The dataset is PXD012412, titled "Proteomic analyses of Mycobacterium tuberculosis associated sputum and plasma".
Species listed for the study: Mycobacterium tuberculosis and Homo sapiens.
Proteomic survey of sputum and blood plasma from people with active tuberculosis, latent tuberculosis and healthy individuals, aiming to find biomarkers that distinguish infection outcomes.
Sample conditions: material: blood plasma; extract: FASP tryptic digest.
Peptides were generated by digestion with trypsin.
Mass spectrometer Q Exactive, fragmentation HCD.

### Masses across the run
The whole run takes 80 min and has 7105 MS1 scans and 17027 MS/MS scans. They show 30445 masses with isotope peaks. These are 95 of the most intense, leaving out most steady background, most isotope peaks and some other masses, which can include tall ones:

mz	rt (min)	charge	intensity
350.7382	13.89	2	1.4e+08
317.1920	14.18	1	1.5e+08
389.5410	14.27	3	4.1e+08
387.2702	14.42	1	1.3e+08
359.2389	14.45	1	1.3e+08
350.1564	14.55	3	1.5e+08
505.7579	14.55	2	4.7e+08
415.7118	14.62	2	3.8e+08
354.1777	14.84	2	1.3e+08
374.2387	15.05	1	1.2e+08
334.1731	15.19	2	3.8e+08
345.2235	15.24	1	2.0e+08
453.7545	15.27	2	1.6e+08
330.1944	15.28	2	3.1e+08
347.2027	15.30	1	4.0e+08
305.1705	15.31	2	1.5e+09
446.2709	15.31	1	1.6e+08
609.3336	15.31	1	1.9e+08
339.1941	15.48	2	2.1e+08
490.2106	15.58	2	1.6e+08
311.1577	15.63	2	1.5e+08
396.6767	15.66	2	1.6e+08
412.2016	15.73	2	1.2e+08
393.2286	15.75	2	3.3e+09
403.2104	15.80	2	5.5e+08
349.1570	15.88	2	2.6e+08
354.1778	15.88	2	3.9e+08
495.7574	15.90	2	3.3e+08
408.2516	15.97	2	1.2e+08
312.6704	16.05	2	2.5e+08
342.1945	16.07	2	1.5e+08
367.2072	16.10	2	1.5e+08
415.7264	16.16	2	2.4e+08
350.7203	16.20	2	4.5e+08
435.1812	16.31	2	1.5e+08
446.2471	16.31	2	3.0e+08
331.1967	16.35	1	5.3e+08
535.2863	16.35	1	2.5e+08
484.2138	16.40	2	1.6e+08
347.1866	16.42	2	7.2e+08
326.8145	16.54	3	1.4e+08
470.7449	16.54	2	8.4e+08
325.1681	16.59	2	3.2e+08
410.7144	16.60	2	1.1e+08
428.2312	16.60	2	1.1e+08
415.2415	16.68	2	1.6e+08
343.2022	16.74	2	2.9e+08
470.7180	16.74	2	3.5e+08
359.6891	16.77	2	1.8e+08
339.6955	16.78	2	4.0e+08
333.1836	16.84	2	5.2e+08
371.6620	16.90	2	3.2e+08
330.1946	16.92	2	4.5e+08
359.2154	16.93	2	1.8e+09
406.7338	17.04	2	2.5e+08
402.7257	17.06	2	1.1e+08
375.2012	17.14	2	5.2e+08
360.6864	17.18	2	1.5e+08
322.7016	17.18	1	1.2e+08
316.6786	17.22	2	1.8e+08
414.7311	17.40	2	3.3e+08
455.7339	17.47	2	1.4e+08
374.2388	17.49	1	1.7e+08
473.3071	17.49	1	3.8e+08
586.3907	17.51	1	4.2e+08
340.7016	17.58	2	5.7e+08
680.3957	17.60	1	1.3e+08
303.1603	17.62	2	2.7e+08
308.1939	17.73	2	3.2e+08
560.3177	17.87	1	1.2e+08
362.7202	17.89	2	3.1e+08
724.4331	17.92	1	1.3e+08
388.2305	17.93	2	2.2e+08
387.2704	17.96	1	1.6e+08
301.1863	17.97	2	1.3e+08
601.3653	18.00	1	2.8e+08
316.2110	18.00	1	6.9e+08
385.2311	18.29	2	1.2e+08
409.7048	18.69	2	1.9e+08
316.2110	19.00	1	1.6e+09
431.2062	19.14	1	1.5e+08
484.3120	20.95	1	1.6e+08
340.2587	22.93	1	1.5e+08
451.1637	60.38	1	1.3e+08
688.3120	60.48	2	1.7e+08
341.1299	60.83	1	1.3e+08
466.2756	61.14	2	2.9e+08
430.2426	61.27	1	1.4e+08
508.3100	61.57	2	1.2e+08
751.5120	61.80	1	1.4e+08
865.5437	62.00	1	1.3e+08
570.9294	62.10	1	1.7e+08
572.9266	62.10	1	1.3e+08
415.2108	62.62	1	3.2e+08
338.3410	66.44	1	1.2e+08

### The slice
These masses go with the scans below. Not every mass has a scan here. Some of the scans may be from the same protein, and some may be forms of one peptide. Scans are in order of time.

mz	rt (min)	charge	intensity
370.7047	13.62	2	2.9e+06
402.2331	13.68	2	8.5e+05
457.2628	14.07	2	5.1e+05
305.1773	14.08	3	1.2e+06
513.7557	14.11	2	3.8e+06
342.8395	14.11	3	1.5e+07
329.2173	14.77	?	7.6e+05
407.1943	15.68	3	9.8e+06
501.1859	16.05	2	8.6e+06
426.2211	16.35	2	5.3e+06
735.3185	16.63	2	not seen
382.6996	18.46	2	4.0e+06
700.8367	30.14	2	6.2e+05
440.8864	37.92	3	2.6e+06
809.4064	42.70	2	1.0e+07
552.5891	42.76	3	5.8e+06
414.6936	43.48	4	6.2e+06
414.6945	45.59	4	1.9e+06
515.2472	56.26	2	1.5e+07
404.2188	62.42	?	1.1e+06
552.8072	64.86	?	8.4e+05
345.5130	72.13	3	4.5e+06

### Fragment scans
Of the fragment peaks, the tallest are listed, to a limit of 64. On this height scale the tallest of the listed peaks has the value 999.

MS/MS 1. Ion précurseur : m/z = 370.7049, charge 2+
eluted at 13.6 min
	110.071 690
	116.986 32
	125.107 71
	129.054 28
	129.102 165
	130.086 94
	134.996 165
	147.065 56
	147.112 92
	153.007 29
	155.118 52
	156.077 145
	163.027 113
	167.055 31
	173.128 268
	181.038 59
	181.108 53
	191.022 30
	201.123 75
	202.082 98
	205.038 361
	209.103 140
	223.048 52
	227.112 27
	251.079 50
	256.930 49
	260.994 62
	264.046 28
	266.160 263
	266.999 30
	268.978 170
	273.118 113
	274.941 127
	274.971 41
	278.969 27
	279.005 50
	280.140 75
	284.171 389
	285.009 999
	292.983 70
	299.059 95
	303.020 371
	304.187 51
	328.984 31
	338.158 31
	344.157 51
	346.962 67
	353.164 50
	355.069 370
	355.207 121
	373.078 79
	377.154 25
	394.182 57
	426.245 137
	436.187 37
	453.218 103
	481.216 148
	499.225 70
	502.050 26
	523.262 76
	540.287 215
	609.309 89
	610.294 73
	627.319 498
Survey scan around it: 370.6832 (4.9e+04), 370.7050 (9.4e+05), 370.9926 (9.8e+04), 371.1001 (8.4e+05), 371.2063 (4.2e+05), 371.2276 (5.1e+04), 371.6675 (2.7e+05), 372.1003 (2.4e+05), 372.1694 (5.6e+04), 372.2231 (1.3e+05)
Peptide: LSNAAHK (confident)
Fragment annotation:
- immonium H, 110.071
- y1-H2O, 129.102
- y1-NH3, 130.086
- y1, 147.112
- a2, 173.128
- b2, 201.123
- y2-H2O, 266.160
- int. SNA, 273.118
- int. AAH, 280.140
- y2, 284.171
- int. SNAA, 344.157
- y3, 355.207
- int. NAAH, 394.182
- y4, 426.245
- y5-NH3, 523.262
- y5, 540.287
- y6-H2O, 609.309
- y6-NH3, 610.294
- y6, 627.319

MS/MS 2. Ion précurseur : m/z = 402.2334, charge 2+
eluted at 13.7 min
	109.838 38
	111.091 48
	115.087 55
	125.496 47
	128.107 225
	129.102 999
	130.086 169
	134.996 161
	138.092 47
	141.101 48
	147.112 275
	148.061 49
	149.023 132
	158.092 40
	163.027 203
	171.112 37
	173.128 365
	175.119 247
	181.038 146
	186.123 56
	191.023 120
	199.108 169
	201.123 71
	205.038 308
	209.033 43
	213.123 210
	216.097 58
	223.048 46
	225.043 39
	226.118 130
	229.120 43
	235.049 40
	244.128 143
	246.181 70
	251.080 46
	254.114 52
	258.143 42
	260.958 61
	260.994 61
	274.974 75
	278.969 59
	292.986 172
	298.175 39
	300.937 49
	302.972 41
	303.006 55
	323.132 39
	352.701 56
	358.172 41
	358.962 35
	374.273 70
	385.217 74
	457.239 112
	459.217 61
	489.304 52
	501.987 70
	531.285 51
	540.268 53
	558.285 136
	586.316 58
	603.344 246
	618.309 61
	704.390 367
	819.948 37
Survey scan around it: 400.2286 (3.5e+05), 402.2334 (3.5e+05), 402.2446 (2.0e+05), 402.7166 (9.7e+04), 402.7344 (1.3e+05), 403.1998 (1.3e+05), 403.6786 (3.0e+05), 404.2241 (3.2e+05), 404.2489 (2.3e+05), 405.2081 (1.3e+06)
Peptide: VTNDKVK (confident)
Fragment annotation:
- y1-H2O, 129.102
- y1-NH3, 130.086
- y1, 147.112
- a2, 173.128
- b2, 201.123
- y2, 246.181
- y6 2+, 352.701
- int. NDK, 358.172
- y3, 374.273
- int. NDKV, 457.239
- int. TNDK, 459.217
- y4, 489.304
- b5, 558.285
- y5-NH3, 586.316
- y5, 603.344
- y6, 704.390

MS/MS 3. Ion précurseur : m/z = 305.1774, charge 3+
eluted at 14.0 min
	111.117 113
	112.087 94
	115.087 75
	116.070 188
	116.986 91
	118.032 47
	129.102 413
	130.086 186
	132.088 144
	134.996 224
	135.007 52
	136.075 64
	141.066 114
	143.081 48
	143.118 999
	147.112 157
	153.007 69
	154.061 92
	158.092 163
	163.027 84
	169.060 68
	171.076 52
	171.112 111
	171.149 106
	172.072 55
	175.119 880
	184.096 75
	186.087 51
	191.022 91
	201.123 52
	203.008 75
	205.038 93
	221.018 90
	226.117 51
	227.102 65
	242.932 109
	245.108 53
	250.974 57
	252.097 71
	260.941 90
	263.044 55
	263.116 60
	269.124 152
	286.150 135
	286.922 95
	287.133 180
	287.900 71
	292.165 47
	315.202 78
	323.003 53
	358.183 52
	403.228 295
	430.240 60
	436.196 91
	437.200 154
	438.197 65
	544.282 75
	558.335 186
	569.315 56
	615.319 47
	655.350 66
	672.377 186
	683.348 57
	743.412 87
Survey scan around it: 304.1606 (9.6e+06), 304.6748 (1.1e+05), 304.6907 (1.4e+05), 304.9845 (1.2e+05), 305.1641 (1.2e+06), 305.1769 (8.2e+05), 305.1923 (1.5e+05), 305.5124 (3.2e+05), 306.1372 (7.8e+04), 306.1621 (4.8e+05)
Peptide: AVANSRPAK (confident)
Fragment annotation:
- immonium R-NH3, 112.087
- y1-H2O, 129.102
- y1-NH3, 130.086
- a2, 143.118
- y1, 147.112
- b2, 171.112
- y2-NH3, 201.123
- y3, 315.202
- int. NSR, 358.183
- y5, 558.335
- y6-NH3, 655.350
- y6, 672.377
- y7, 743.412

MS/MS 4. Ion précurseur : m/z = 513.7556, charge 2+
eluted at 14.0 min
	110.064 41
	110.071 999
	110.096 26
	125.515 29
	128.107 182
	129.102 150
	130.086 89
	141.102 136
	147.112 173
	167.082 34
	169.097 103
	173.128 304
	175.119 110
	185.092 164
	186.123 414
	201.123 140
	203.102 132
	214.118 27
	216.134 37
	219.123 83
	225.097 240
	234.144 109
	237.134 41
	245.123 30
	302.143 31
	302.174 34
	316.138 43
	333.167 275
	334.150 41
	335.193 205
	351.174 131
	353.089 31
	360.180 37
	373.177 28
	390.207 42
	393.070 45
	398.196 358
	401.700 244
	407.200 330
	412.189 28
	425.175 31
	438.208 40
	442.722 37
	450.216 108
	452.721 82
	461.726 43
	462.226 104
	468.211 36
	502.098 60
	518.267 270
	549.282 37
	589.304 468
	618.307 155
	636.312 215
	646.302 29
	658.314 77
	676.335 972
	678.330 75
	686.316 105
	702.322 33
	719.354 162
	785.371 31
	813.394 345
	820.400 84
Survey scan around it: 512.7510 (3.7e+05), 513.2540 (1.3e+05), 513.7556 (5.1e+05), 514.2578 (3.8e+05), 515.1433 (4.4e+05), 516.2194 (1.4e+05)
Peptide: NVHSAGAAGSR (confident)
Fragment annotation:
- immonium H, 110.071
- y1, 175.119
- a2, 186.123
- b2, 214.118
- int. HS, 225.097
- int. VH, 237.134
- y2-NH3, 245.123
- y3-NH3, 302.143
- b3-H2O, 333.167
- b3-NH3, 334.150
- b3, 351.174
- y4, 390.207
- y9-H2O 2+, 398.196
- y9 2+, 407.200
- b4, 438.208
- y6, 518.267
- y7, 589.304
- y8, 676.335
- y9, 813.394

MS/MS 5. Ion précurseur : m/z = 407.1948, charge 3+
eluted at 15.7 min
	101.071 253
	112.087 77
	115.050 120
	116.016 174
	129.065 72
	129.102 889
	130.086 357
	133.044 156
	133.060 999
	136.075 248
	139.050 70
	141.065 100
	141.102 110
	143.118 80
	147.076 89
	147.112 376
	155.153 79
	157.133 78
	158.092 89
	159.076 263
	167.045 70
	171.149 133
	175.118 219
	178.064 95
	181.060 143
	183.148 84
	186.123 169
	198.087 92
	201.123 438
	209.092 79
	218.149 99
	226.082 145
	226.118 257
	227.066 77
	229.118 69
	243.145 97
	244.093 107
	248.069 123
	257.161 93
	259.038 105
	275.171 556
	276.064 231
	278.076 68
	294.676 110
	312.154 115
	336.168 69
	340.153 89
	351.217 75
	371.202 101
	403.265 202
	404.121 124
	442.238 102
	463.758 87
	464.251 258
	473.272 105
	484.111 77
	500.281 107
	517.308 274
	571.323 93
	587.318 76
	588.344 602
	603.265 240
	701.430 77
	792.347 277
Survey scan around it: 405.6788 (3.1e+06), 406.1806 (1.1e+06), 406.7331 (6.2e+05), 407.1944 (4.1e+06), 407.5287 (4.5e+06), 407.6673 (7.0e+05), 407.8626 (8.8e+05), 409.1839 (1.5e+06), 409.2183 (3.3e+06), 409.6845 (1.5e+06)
Peptide: DC[+57.0215]QDIANKGAK (confident)
Fragment annotation:
- immonium Q, 101.071
- y1-H2O, 129.102
- y1-NH3, 130.086
- immonium C(cam), 133.044
- y1, 147.112
- y2-NH3, 201.123
- y2, 218.149
- a2, 248.069
- y3-H2O, 257.161
- y3, 275.171
- b2, 276.064
- y6 2+, 294.676
- y7 2+, 351.217
- int. ANKG, 371.202
- y4, 403.265
- b3, 404.121
- y9-H2O 2+, 463.758
- y9-NH3 2+, 464.251
- y5-NH3, 500.281
- y5, 517.308
- y6-NH3, 571.323
- y6, 588.344
- y7, 701.430

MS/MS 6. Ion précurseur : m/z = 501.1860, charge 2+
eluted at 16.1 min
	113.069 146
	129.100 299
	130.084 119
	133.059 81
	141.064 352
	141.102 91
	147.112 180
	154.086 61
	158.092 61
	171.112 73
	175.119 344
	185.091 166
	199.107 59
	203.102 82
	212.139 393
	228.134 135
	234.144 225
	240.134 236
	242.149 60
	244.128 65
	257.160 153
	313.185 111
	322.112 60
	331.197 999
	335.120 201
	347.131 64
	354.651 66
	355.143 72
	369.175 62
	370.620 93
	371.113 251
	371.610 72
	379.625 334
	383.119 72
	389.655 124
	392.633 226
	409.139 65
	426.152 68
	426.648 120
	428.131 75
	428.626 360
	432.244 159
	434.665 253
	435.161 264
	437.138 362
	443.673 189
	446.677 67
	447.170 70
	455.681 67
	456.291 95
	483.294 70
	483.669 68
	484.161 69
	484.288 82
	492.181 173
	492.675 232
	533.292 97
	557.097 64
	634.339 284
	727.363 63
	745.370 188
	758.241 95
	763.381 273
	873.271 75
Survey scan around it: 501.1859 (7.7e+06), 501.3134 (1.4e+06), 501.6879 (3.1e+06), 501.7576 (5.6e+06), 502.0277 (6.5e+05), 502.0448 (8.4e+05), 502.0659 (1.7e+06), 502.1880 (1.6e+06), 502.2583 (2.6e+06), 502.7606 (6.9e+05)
Peptide: DC[+57.0215]QDIANK + a calcium ion in place of two protons (+37.947 Da) (site open) (unlikely)
Fragment annotation:
- y1-NH3, 130.084
- y1, 147.112
- y2-NH3, 244.128
- p-H2O 2+, 492.181
- p-NH3 2+, 492.675
- b4, 557.097

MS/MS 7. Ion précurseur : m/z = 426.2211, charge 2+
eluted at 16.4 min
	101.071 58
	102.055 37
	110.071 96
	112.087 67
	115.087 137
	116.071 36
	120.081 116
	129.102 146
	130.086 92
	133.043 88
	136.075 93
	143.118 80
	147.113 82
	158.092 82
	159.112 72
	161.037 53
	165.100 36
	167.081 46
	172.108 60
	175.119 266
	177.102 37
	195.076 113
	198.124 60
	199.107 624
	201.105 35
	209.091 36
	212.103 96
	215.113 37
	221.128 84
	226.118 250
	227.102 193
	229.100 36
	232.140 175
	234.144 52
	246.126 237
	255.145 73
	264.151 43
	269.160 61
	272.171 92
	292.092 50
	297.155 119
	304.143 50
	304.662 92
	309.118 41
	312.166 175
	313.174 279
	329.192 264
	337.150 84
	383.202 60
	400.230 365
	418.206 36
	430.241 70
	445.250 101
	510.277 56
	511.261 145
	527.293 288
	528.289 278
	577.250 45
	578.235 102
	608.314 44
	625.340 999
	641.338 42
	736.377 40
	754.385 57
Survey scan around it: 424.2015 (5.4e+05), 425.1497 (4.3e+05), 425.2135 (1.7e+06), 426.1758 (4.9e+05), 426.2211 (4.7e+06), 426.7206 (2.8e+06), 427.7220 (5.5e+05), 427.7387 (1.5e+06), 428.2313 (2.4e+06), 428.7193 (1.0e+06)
Peptide: PEPQAPGR (confident)
Fragment annotation:
- immonium Q, 101.071
- immonium E, 102.055
- immonium R-NH3, 112.087
- y1-NH3, 158.092
- y1, 175.119
- int. PQ-CO, 198.124
- a2, 199.107
- b2-H2O, 209.091
- y2-NH3, 215.113
- int. PQ, 226.118
- b2, 227.102
- y2, 232.140
- int. PQA, 297.155
- y6-NH3 2+, 304.662
- y3-NH3, 312.166
- y6 2+, 313.174
- y3, 329.192
- y4-NH3, 383.202
- y4, 400.230
- y5-NH3, 511.261
- y5, 528.289
- y6-NH3, 608.314
- y6, 625.340
- y7-H2O, 736.377
- y7, 754.385

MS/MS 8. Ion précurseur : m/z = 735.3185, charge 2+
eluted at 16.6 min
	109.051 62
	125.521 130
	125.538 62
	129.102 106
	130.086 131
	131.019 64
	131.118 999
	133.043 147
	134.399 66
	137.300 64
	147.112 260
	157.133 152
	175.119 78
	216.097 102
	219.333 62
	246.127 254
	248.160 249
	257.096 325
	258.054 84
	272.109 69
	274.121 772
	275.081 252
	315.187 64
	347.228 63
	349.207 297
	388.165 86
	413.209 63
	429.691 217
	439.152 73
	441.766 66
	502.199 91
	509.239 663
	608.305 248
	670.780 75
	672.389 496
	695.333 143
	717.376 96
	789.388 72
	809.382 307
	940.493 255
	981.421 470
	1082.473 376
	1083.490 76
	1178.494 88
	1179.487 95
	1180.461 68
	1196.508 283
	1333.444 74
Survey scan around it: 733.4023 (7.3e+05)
Peptide: LC[+57.0215]NTGDNSVC[+57.0215]TTK (confident)
Fragment annotation:
- y1-H2O, 129.102
- y1-NH3, 130.086
- immonium C(cam), 133.043
- y1, 147.112
- int. NT, 216.097
- a2, 246.127
- y2, 248.160
- b2, 274.121
- int. C[+57.0215]N, 275.081
- y3, 349.207
- b3, 388.165
- y4, 509.239
- y5, 608.305
- y6, 695.333
- y7, 809.382
- y9, 981.421
- y10, 1082.473
- y11-H2O, 1178.494
- y11-NH3, 1179.487
- y11, 1196.508

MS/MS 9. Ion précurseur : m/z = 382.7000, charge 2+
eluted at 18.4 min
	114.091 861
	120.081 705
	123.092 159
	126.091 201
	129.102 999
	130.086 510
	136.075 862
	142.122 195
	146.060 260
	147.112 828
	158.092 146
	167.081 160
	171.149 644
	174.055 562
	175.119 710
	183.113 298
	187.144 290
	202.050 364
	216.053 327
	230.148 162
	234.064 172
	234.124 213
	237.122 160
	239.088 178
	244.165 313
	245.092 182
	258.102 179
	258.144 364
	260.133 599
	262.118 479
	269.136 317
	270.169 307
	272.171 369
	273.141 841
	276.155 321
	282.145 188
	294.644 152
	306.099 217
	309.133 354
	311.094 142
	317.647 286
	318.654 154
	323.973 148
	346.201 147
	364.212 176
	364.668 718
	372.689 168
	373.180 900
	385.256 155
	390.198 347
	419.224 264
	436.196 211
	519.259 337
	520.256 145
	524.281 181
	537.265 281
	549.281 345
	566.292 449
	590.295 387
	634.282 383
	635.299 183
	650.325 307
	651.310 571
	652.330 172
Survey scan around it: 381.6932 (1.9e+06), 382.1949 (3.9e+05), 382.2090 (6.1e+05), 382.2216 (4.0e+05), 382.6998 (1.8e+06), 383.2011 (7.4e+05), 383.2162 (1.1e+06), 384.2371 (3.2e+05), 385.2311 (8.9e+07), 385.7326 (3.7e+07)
Peptide: LISNCSK (unlikely)
Fragment annotation:
- y1-H2O, 129.102
- y1-NH3, 130.086
- y1, 147.112
- y6-NH3 2+, 317.647
- y6-NH3, 634.282
- y6, 651.310

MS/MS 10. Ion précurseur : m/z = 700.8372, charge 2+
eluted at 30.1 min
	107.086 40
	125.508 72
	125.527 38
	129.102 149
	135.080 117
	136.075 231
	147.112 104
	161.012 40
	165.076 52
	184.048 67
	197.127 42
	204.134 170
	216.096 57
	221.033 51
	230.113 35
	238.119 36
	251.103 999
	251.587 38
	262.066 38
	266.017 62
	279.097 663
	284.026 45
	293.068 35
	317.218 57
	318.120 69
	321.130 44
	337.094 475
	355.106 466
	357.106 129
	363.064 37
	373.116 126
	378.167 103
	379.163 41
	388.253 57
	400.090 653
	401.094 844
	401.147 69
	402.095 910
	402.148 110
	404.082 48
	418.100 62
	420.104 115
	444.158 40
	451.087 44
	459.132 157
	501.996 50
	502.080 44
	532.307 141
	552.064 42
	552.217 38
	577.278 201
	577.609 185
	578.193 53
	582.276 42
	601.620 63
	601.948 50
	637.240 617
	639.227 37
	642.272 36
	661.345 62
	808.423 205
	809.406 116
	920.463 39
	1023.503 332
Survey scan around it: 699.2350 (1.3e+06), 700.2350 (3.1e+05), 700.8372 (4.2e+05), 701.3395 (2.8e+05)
Peptide: DYVSQFEGSALGK (confident)
Fragment annotation:
- y1-H2O, 129.102
- immonium Y, 136.075
- y1, 147.112
- y2, 204.134
- int. GSA, 216.096
- a2, 251.103
- b2, 279.097
- y3, 317.218
- b3, 378.167
- y4, 388.253
- y6, 532.307
- y7, 661.345
- y8, 808.423
- y10, 1023.503

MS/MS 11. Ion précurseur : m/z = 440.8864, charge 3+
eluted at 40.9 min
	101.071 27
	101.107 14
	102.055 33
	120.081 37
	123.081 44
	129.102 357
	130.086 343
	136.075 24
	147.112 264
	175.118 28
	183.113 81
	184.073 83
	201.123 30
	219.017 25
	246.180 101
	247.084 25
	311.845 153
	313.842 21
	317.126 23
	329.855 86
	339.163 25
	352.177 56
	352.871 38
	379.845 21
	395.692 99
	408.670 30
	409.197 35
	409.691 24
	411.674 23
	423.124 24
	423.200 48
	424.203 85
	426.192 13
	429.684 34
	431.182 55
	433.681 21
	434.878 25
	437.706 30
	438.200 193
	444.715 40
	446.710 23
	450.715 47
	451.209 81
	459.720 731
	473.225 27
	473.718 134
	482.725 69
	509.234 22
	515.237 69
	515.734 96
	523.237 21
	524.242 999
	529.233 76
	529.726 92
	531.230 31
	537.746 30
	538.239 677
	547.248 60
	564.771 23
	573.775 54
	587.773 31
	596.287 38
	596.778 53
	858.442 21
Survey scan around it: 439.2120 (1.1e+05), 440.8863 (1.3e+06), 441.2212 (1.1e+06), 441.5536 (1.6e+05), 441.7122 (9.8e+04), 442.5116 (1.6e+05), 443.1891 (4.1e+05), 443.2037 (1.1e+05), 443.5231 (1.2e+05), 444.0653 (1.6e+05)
Peptide: not identified

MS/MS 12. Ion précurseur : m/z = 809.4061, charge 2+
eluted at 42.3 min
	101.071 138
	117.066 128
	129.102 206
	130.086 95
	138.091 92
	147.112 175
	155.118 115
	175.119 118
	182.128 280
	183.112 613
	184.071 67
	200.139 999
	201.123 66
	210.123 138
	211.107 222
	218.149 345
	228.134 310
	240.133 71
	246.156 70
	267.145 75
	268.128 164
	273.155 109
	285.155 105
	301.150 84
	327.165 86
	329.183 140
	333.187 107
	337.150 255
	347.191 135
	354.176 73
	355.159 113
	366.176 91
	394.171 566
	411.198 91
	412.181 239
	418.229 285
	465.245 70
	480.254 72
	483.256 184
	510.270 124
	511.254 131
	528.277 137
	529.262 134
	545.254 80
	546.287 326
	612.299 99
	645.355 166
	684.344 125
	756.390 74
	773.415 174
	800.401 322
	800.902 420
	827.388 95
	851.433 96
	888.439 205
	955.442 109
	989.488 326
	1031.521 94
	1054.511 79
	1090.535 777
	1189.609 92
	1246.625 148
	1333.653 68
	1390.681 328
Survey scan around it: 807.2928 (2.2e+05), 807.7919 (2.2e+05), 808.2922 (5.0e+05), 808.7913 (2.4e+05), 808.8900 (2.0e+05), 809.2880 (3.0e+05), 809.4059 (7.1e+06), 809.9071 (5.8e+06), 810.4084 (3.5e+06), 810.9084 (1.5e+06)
Peptide: QVGSGVTTDQVQAEAK (confident)
Fragment annotation:
- a1, 101.071
- y1-H2O, 129.102
- y1-NH3, 130.086
- y1, 147.112
- a2, 200.139
- y2-NH3, 201.123
- b2-H2O, 210.123
- b2-NH3, 211.107
- y2, 218.149
- b2, 228.134
- b3-H2O, 267.145
- b3-NH3, 268.128
- b3, 285.155
- int. VGSG, 301.150
- y3-H2O, 329.183
- y3, 347.191
- b4-H2O, 354.176
- b4-NH3, 355.159
- b5-H2O, 411.198
- b5-NH3, 412.181
- y4, 418.229
- b6-H2O, 510.270
- b6-NH3, 511.254
- b6, 528.277
- y5-NH3, 529.262
- y5, 546.287
- b7-NH3, 612.299
- y6, 645.355
- y7-NH3, 756.390
- y7, 773.415
- p-H2O 2+, 800.401
- p-H2O 2+ isotope, 800.902
- b9-H2O, 827.388
- y8, 888.439
- b10-H2O, 955.442
- y9, 989.488
- b11-H2O, 1054.511
- y10, 1090.535
- y11, 1189.609
- y12, 1246.625
- y13, 1333.653
- y14, 1390.681

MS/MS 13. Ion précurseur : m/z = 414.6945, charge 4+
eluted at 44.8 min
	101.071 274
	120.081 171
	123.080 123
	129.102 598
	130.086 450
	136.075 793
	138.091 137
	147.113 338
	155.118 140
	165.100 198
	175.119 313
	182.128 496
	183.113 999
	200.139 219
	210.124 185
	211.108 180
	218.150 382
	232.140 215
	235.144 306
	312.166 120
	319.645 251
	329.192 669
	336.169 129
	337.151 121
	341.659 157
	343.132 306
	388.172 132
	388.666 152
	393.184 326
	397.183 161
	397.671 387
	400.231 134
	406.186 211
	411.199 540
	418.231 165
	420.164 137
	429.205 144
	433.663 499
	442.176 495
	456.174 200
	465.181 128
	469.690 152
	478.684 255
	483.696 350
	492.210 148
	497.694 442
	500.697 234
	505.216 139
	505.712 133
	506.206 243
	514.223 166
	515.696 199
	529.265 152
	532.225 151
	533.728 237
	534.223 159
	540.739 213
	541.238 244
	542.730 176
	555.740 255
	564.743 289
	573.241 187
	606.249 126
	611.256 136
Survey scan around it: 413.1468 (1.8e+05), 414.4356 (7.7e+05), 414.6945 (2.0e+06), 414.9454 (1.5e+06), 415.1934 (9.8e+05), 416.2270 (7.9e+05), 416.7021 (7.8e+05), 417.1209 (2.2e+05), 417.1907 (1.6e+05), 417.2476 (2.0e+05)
Peptide: QVGSGVTTDQVQAEAK + a calcium ion in place of two protons (+37.947 Da) (site open) (possible)
Fragment annotation:
- a1, 101.071
- y1-H2O, 129.102
- y1-NH3, 130.086
- y1, 147.113
- a2, 200.139
- b2-H2O, 210.124
- b2-NH3, 211.108
- y2, 218.150
- y7-H2O 2+, 397.183
- y7-NH3 2+, 397.671
- y7 2+, 406.186
- b5-H2O, 411.199
- b5, 429.205
- y4, 456.174
- y9-H2O 2+, 505.216
- y9-NH3 2+, 505.712
- y9 2+, 514.223
- y10-H2O 2+, 555.740
- y10 2+, 564.743

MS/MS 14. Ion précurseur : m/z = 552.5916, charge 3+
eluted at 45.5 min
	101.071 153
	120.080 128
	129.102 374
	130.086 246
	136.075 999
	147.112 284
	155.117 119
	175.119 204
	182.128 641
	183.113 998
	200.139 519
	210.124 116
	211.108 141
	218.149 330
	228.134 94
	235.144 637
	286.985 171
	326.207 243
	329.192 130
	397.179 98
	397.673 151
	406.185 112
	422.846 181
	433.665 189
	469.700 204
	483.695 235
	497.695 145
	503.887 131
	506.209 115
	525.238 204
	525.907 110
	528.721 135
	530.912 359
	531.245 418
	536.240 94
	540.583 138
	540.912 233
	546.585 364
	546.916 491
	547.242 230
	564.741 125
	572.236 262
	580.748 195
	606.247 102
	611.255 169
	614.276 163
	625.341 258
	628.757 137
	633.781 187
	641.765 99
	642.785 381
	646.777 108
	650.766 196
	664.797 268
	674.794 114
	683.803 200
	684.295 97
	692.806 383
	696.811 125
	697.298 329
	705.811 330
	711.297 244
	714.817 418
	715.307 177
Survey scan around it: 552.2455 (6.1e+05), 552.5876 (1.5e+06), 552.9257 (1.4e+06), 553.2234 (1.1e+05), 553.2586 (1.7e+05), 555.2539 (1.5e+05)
Peptide: QVGSGVTTDQVQAEAK with a potassium ion in place of a proton (+37.956 Da) (unlocalised) (possible)
Fragment annotation:
- a1, 101.071
- y1-H2O, 129.102
- y1-NH3, 130.086
- y1, 147.112
- a2, 200.139
- b2-H2O, 210.124
- b2-NH3, 211.108
- y2, 218.149
- b2, 228.134
- y7-H2O 2+, 397.179
- y7-NH3 2+, 397.673
- y7 2+, 406.185
- p-H2O 3+, 546.585
- p-NH3 3+, 546.916
- y10 2+, 564.741
- y11 2+, 614.276
- y12-H2O 2+, 633.781
- y12 2+, 642.785
- y14-H2O 2+, 705.811
- y14 2+, 714.817

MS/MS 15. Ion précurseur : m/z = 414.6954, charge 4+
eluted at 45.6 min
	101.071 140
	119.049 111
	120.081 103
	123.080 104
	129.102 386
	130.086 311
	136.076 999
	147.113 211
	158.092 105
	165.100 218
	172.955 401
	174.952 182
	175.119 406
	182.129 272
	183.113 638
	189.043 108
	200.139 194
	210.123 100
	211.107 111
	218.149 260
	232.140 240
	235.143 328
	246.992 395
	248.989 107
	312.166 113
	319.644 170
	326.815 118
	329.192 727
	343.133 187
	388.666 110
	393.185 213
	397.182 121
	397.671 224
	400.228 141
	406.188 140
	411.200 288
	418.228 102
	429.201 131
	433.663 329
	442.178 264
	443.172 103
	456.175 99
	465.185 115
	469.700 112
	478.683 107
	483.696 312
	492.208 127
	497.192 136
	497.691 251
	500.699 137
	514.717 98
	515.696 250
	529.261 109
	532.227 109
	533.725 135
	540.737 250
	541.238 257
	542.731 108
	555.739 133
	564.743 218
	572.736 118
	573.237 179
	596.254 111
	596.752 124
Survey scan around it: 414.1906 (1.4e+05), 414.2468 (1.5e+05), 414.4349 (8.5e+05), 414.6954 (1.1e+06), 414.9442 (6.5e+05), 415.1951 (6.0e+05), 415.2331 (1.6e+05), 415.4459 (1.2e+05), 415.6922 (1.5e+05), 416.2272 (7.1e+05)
Peptide: QVGSGVTTDQVQAEAK plus a potassium ion in place of a proton (+37.956 Da), site not determined (possible)
Fragment annotation:
- a1, 101.071
- y1-H2O, 129.102
- y1-NH3, 130.086
- y1, 147.113
- a2, 200.139
- b2-H2O, 210.123
- b2-NH3, 211.107
- y2, 218.149
- b5-H2O, 411.200
- y4, 418.228
- b5, 429.201
- y5-NH3, 529.261
- y10-H2O 2+, 555.739
- y10 2+, 564.743

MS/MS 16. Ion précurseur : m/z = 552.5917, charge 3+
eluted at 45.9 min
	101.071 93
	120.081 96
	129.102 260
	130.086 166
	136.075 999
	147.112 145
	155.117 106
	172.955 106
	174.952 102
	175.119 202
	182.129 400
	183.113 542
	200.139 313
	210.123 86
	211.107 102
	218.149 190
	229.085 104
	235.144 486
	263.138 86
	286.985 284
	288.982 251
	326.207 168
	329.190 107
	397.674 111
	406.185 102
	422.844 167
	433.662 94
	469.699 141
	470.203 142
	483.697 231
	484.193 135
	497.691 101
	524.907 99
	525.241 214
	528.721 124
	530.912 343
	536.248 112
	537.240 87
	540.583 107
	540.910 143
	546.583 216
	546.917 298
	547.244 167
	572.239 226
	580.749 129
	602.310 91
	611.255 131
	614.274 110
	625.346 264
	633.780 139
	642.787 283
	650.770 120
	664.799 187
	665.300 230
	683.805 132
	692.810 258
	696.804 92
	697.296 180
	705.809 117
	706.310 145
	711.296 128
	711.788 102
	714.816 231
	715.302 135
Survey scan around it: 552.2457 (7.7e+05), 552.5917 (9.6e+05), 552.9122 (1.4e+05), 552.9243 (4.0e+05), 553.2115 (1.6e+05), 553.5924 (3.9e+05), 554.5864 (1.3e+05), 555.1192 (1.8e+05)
Peptide: QVGSGVTTDQVQAEAK with a potassium ion in place of a proton (+37.956 Da) (unlocalised) (possible)
Fragment annotation:
- a1, 101.071
- y1-H2O, 129.102
- y1-NH3, 130.086
- y1, 147.112
- a2, 200.139
- b2-H2O, 210.123
- b2-NH3, 211.107
- y2, 218.149
- p-H2O 3+, 546.583
- p-NH3 3+, 546.917
- y11 2+, 614.274
- y12-H2O 2+, 633.780
- y12 2+, 642.787
- y14-H2O 2+, 705.809
- y14-NH3 2+, 706.310
- y14 2+, 714.816

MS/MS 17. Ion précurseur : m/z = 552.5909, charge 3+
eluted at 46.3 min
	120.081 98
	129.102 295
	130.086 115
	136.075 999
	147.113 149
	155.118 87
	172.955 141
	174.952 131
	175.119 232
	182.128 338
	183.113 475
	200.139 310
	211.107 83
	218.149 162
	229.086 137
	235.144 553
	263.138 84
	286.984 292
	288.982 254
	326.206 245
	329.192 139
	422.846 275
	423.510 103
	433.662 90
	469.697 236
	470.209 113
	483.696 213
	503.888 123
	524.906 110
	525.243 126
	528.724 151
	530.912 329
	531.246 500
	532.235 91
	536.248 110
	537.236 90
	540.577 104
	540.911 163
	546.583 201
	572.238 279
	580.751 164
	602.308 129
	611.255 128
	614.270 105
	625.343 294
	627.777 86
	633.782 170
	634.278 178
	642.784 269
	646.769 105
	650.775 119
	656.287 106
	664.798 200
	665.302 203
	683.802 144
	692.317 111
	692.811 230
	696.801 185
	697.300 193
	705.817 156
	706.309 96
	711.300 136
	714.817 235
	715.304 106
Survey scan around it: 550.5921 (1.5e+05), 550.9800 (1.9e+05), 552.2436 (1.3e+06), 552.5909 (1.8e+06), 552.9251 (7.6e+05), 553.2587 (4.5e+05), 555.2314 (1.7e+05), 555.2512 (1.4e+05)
Peptide: QVGSGVTTDQVQAEAK plus a potassium ion in place of a proton (+37.956 Da), site not determined (possible)
Fragment annotation:
- y1-H2O, 129.102
- y1-NH3, 130.086
- y1, 147.113
- a2, 200.139
- b2-NH3, 211.107
- y2, 218.149
- p-H2O 3+, 546.583
- y12-H2O 2+, 633.782
- y12-NH3 2+, 634.278
- y12 2+, 642.784
- y6-H2O, 665.302
- y14-H2O 2+, 705.817
- y14-NH3 2+, 706.309
- y14 2+, 714.817

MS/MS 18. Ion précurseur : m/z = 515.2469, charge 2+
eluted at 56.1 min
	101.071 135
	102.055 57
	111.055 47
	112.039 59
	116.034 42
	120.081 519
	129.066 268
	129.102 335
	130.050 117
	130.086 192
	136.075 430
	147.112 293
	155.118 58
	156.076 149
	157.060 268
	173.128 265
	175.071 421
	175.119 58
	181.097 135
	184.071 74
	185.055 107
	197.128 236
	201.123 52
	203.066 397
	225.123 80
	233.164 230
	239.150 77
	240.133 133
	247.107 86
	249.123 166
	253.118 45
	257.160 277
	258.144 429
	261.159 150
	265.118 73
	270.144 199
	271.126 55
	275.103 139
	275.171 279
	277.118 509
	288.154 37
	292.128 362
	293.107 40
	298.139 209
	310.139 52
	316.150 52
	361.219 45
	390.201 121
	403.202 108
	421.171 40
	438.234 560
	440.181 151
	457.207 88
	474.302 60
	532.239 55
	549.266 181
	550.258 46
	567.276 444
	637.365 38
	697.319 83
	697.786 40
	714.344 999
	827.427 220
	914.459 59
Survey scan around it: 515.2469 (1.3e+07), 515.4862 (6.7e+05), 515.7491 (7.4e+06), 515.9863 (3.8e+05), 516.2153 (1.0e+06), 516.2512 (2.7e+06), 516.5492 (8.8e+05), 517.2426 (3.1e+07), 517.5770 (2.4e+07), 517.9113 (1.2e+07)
Peptide: N[+0.9840]SLFEYQK (confident)
Fragment annotation:
- immonium Q, 101.071
- immonium E, 102.055
- immonium F, 120.081
- y1-H2O, 129.102
- y1-NH3, 130.086
- immonium Y, 136.075
- y1, 147.112
- int. SL-CO, 173.128
- a2, 175.071
- b2-H2O, 185.055
- int. SL, 201.123
- b2, 203.066
- int. LF-CO, 233.164
- int. FE-CO, 249.123
- y2-H2O, 257.160
- y2-NH3, 258.144
- int. LF, 261.159
- y2, 275.171
- int. FE, 277.118
- a3, 288.154
- int. YQ, 292.128
- b3-H2O, 298.139
- b3, 316.150
- int. LFE, 390.201
- int. EYQ, 421.171
- y3, 438.234
- int. FEY, 440.181
- y4-H2O, 549.266
- y4, 567.276
- y5-NH3, 697.319
- y5, 714.344
- y6, 827.427
- y7, 914.459

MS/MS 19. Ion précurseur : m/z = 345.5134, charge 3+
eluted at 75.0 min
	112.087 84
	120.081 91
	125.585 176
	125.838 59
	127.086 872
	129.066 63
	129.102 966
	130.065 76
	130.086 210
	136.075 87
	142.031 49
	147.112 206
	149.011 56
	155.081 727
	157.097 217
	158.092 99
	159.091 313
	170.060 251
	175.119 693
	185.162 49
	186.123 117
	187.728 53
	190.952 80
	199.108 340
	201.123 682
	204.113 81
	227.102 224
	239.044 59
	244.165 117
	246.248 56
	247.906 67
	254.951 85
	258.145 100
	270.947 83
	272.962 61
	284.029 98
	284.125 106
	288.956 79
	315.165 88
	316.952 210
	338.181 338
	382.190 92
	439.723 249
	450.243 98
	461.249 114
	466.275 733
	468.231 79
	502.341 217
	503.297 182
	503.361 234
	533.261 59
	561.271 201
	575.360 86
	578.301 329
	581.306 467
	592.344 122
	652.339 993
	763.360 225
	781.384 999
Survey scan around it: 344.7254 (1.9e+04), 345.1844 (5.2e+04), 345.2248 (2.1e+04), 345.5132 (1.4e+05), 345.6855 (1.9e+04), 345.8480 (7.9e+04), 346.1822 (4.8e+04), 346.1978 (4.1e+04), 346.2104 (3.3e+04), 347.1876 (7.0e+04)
Peptide: VGPEADKYR (confident)
Fragment annotation:
- immonium R-NH3, 112.087
- int. GP-CO, 127.086
- a2, 129.102
- immonium Y, 136.075
- int. GP, 155.081
- b2, 157.097
- y1-NH3, 158.092
- y1, 175.119
- int. PE-CO, 199.108
- int. PE, 227.102
- int. GPE, 284.125
- int. ADK, 315.165
- y2, 338.181
- y6-H2O 2+, 382.190
- y7 2+, 439.723
- y3, 466.275
- y8 2+, 468.231
- y4, 581.306
- y5, 652.339
- y6, 781.384

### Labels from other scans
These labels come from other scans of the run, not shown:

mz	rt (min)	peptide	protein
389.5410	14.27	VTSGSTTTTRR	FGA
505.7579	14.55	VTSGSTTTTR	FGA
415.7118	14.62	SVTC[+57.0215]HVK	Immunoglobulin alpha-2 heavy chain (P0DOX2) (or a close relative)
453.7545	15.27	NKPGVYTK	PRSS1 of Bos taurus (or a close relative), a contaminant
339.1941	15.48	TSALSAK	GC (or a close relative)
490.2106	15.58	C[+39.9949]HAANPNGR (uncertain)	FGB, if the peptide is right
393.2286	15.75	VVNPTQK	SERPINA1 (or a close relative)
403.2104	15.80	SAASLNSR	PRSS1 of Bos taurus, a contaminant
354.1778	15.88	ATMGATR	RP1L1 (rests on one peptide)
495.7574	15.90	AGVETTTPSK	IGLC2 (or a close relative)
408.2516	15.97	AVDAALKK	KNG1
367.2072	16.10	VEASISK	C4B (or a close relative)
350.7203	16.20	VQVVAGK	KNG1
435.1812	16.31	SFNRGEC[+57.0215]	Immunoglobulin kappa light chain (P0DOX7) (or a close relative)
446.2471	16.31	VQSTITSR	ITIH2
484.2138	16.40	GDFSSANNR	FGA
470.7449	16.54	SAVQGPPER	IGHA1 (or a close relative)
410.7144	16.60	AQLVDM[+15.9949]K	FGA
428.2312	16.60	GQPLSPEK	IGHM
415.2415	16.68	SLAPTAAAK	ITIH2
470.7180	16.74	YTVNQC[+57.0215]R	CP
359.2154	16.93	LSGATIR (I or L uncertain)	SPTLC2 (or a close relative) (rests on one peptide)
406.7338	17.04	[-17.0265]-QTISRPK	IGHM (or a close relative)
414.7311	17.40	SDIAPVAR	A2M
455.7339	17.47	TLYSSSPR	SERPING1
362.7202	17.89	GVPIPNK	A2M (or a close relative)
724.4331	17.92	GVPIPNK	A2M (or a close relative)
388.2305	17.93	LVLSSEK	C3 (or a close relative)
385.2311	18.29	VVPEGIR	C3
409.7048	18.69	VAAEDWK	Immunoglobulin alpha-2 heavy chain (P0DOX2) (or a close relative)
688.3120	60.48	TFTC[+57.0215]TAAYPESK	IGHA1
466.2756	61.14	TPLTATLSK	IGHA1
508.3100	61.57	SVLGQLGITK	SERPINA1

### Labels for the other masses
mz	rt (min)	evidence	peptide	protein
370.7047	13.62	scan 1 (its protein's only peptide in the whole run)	LSNAAHK	SERPINA7 (rests on one peptide)
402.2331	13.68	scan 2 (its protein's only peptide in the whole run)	VTNDKVK	HABP2 (rests on one peptide)
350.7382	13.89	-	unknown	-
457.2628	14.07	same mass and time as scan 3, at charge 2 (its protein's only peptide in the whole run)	AVANSRPAK	VCL (rests on one peptide)
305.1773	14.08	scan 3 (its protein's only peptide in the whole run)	AVANSRPAK	VCL (rests on one peptide)
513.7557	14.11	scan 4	NVHSAGAAGSR	a variant or close relative of ITIH4
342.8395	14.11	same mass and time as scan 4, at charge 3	NVHSAGAAGSR	a variant or close relative of ITIH4
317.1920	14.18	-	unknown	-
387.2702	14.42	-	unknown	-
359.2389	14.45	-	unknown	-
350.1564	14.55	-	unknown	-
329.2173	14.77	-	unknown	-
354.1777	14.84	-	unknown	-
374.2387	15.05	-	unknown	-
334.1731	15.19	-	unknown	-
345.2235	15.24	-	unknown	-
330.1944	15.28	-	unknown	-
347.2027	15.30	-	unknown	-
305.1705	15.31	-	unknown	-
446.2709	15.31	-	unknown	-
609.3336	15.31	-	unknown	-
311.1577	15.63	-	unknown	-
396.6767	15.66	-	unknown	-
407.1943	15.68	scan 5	DC[+57.0215]QDIANKGAK	FGG
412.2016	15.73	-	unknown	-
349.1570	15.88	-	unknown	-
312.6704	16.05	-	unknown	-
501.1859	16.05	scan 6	DC[+57.0215]QDIANK and a calcium ion in place of two protons (+37.947 Da), position not fixed by the fragments (only a guess)	FGG, if the peptide is right
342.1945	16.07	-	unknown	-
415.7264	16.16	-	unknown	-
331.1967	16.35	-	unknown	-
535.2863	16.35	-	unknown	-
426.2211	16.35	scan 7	PEPQAPGR	IGHM (or a close relative)
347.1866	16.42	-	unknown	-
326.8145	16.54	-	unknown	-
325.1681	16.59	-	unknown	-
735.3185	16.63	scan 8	LC[+57.0215]NTGDNSVC[+57.0215]TTK	KLKB1
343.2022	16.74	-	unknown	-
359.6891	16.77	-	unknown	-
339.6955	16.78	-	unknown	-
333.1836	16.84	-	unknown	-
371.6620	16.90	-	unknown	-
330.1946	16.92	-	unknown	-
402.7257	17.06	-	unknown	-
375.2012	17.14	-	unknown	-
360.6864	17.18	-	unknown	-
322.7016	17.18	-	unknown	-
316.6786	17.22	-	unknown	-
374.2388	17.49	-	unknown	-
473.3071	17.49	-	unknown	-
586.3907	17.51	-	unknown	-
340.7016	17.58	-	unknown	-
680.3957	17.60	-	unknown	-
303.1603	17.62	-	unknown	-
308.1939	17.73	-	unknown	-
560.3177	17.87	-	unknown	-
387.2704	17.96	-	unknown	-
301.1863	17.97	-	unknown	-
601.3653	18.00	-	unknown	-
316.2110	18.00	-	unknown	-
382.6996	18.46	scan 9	LISNCSK (only a guess)	CFI (or a close relative), if the peptide is right
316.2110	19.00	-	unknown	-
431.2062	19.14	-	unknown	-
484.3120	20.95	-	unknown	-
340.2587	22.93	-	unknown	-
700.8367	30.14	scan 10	DYVSQFEGSALGK	APOA1
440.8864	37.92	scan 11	unknown	-
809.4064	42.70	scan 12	QVGSGVTTDQVQAEAK	IGHM (or a close relative)
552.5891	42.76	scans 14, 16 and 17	QVGSGVTTDQVQAEAK + a potassium ion in place of a proton (+37.956 Da) (site open) (only a guess)	IGHM (or a close relative), if the peptide is right
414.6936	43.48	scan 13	QVGSGVTTDQVQAEAK plus a calcium ion in place of two protons (+37.947 Da), site not determined (only a guess)	IGHM (or a close relative), if the peptide is right
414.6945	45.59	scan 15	QVGSGVTTDQVQAEAK plus a potassium ion in place of a proton (+37.956 Da), site not determined (only a guess)	IGHM (or a close relative), if the peptide is right
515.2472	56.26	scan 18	N[+0.9840]SLFEYQK	FGA
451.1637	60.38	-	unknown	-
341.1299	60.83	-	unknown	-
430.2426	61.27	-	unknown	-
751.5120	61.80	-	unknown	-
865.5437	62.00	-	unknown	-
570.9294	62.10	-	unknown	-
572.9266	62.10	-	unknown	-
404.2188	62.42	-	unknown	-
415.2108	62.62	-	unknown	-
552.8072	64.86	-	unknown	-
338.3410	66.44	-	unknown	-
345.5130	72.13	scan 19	VGPEADKYR	FGG

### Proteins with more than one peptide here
- Scans 5 and 19: 2 peptides of Fibrinogen gamma chain (FGG, P02679). These scans cover residues 178-188 and 293-301 of its 453 residues. Scan 6 may belong here too.
- Scans 7 and 12: 2 peptides of Immunoglobulin heavy constant mu (IGHM, P01871). These scans cover residues 154-169 and 384-391 of its 474 residues. Each could also come from a close relative. Scans 13, 14, 15, 16 and 17 may belong here too.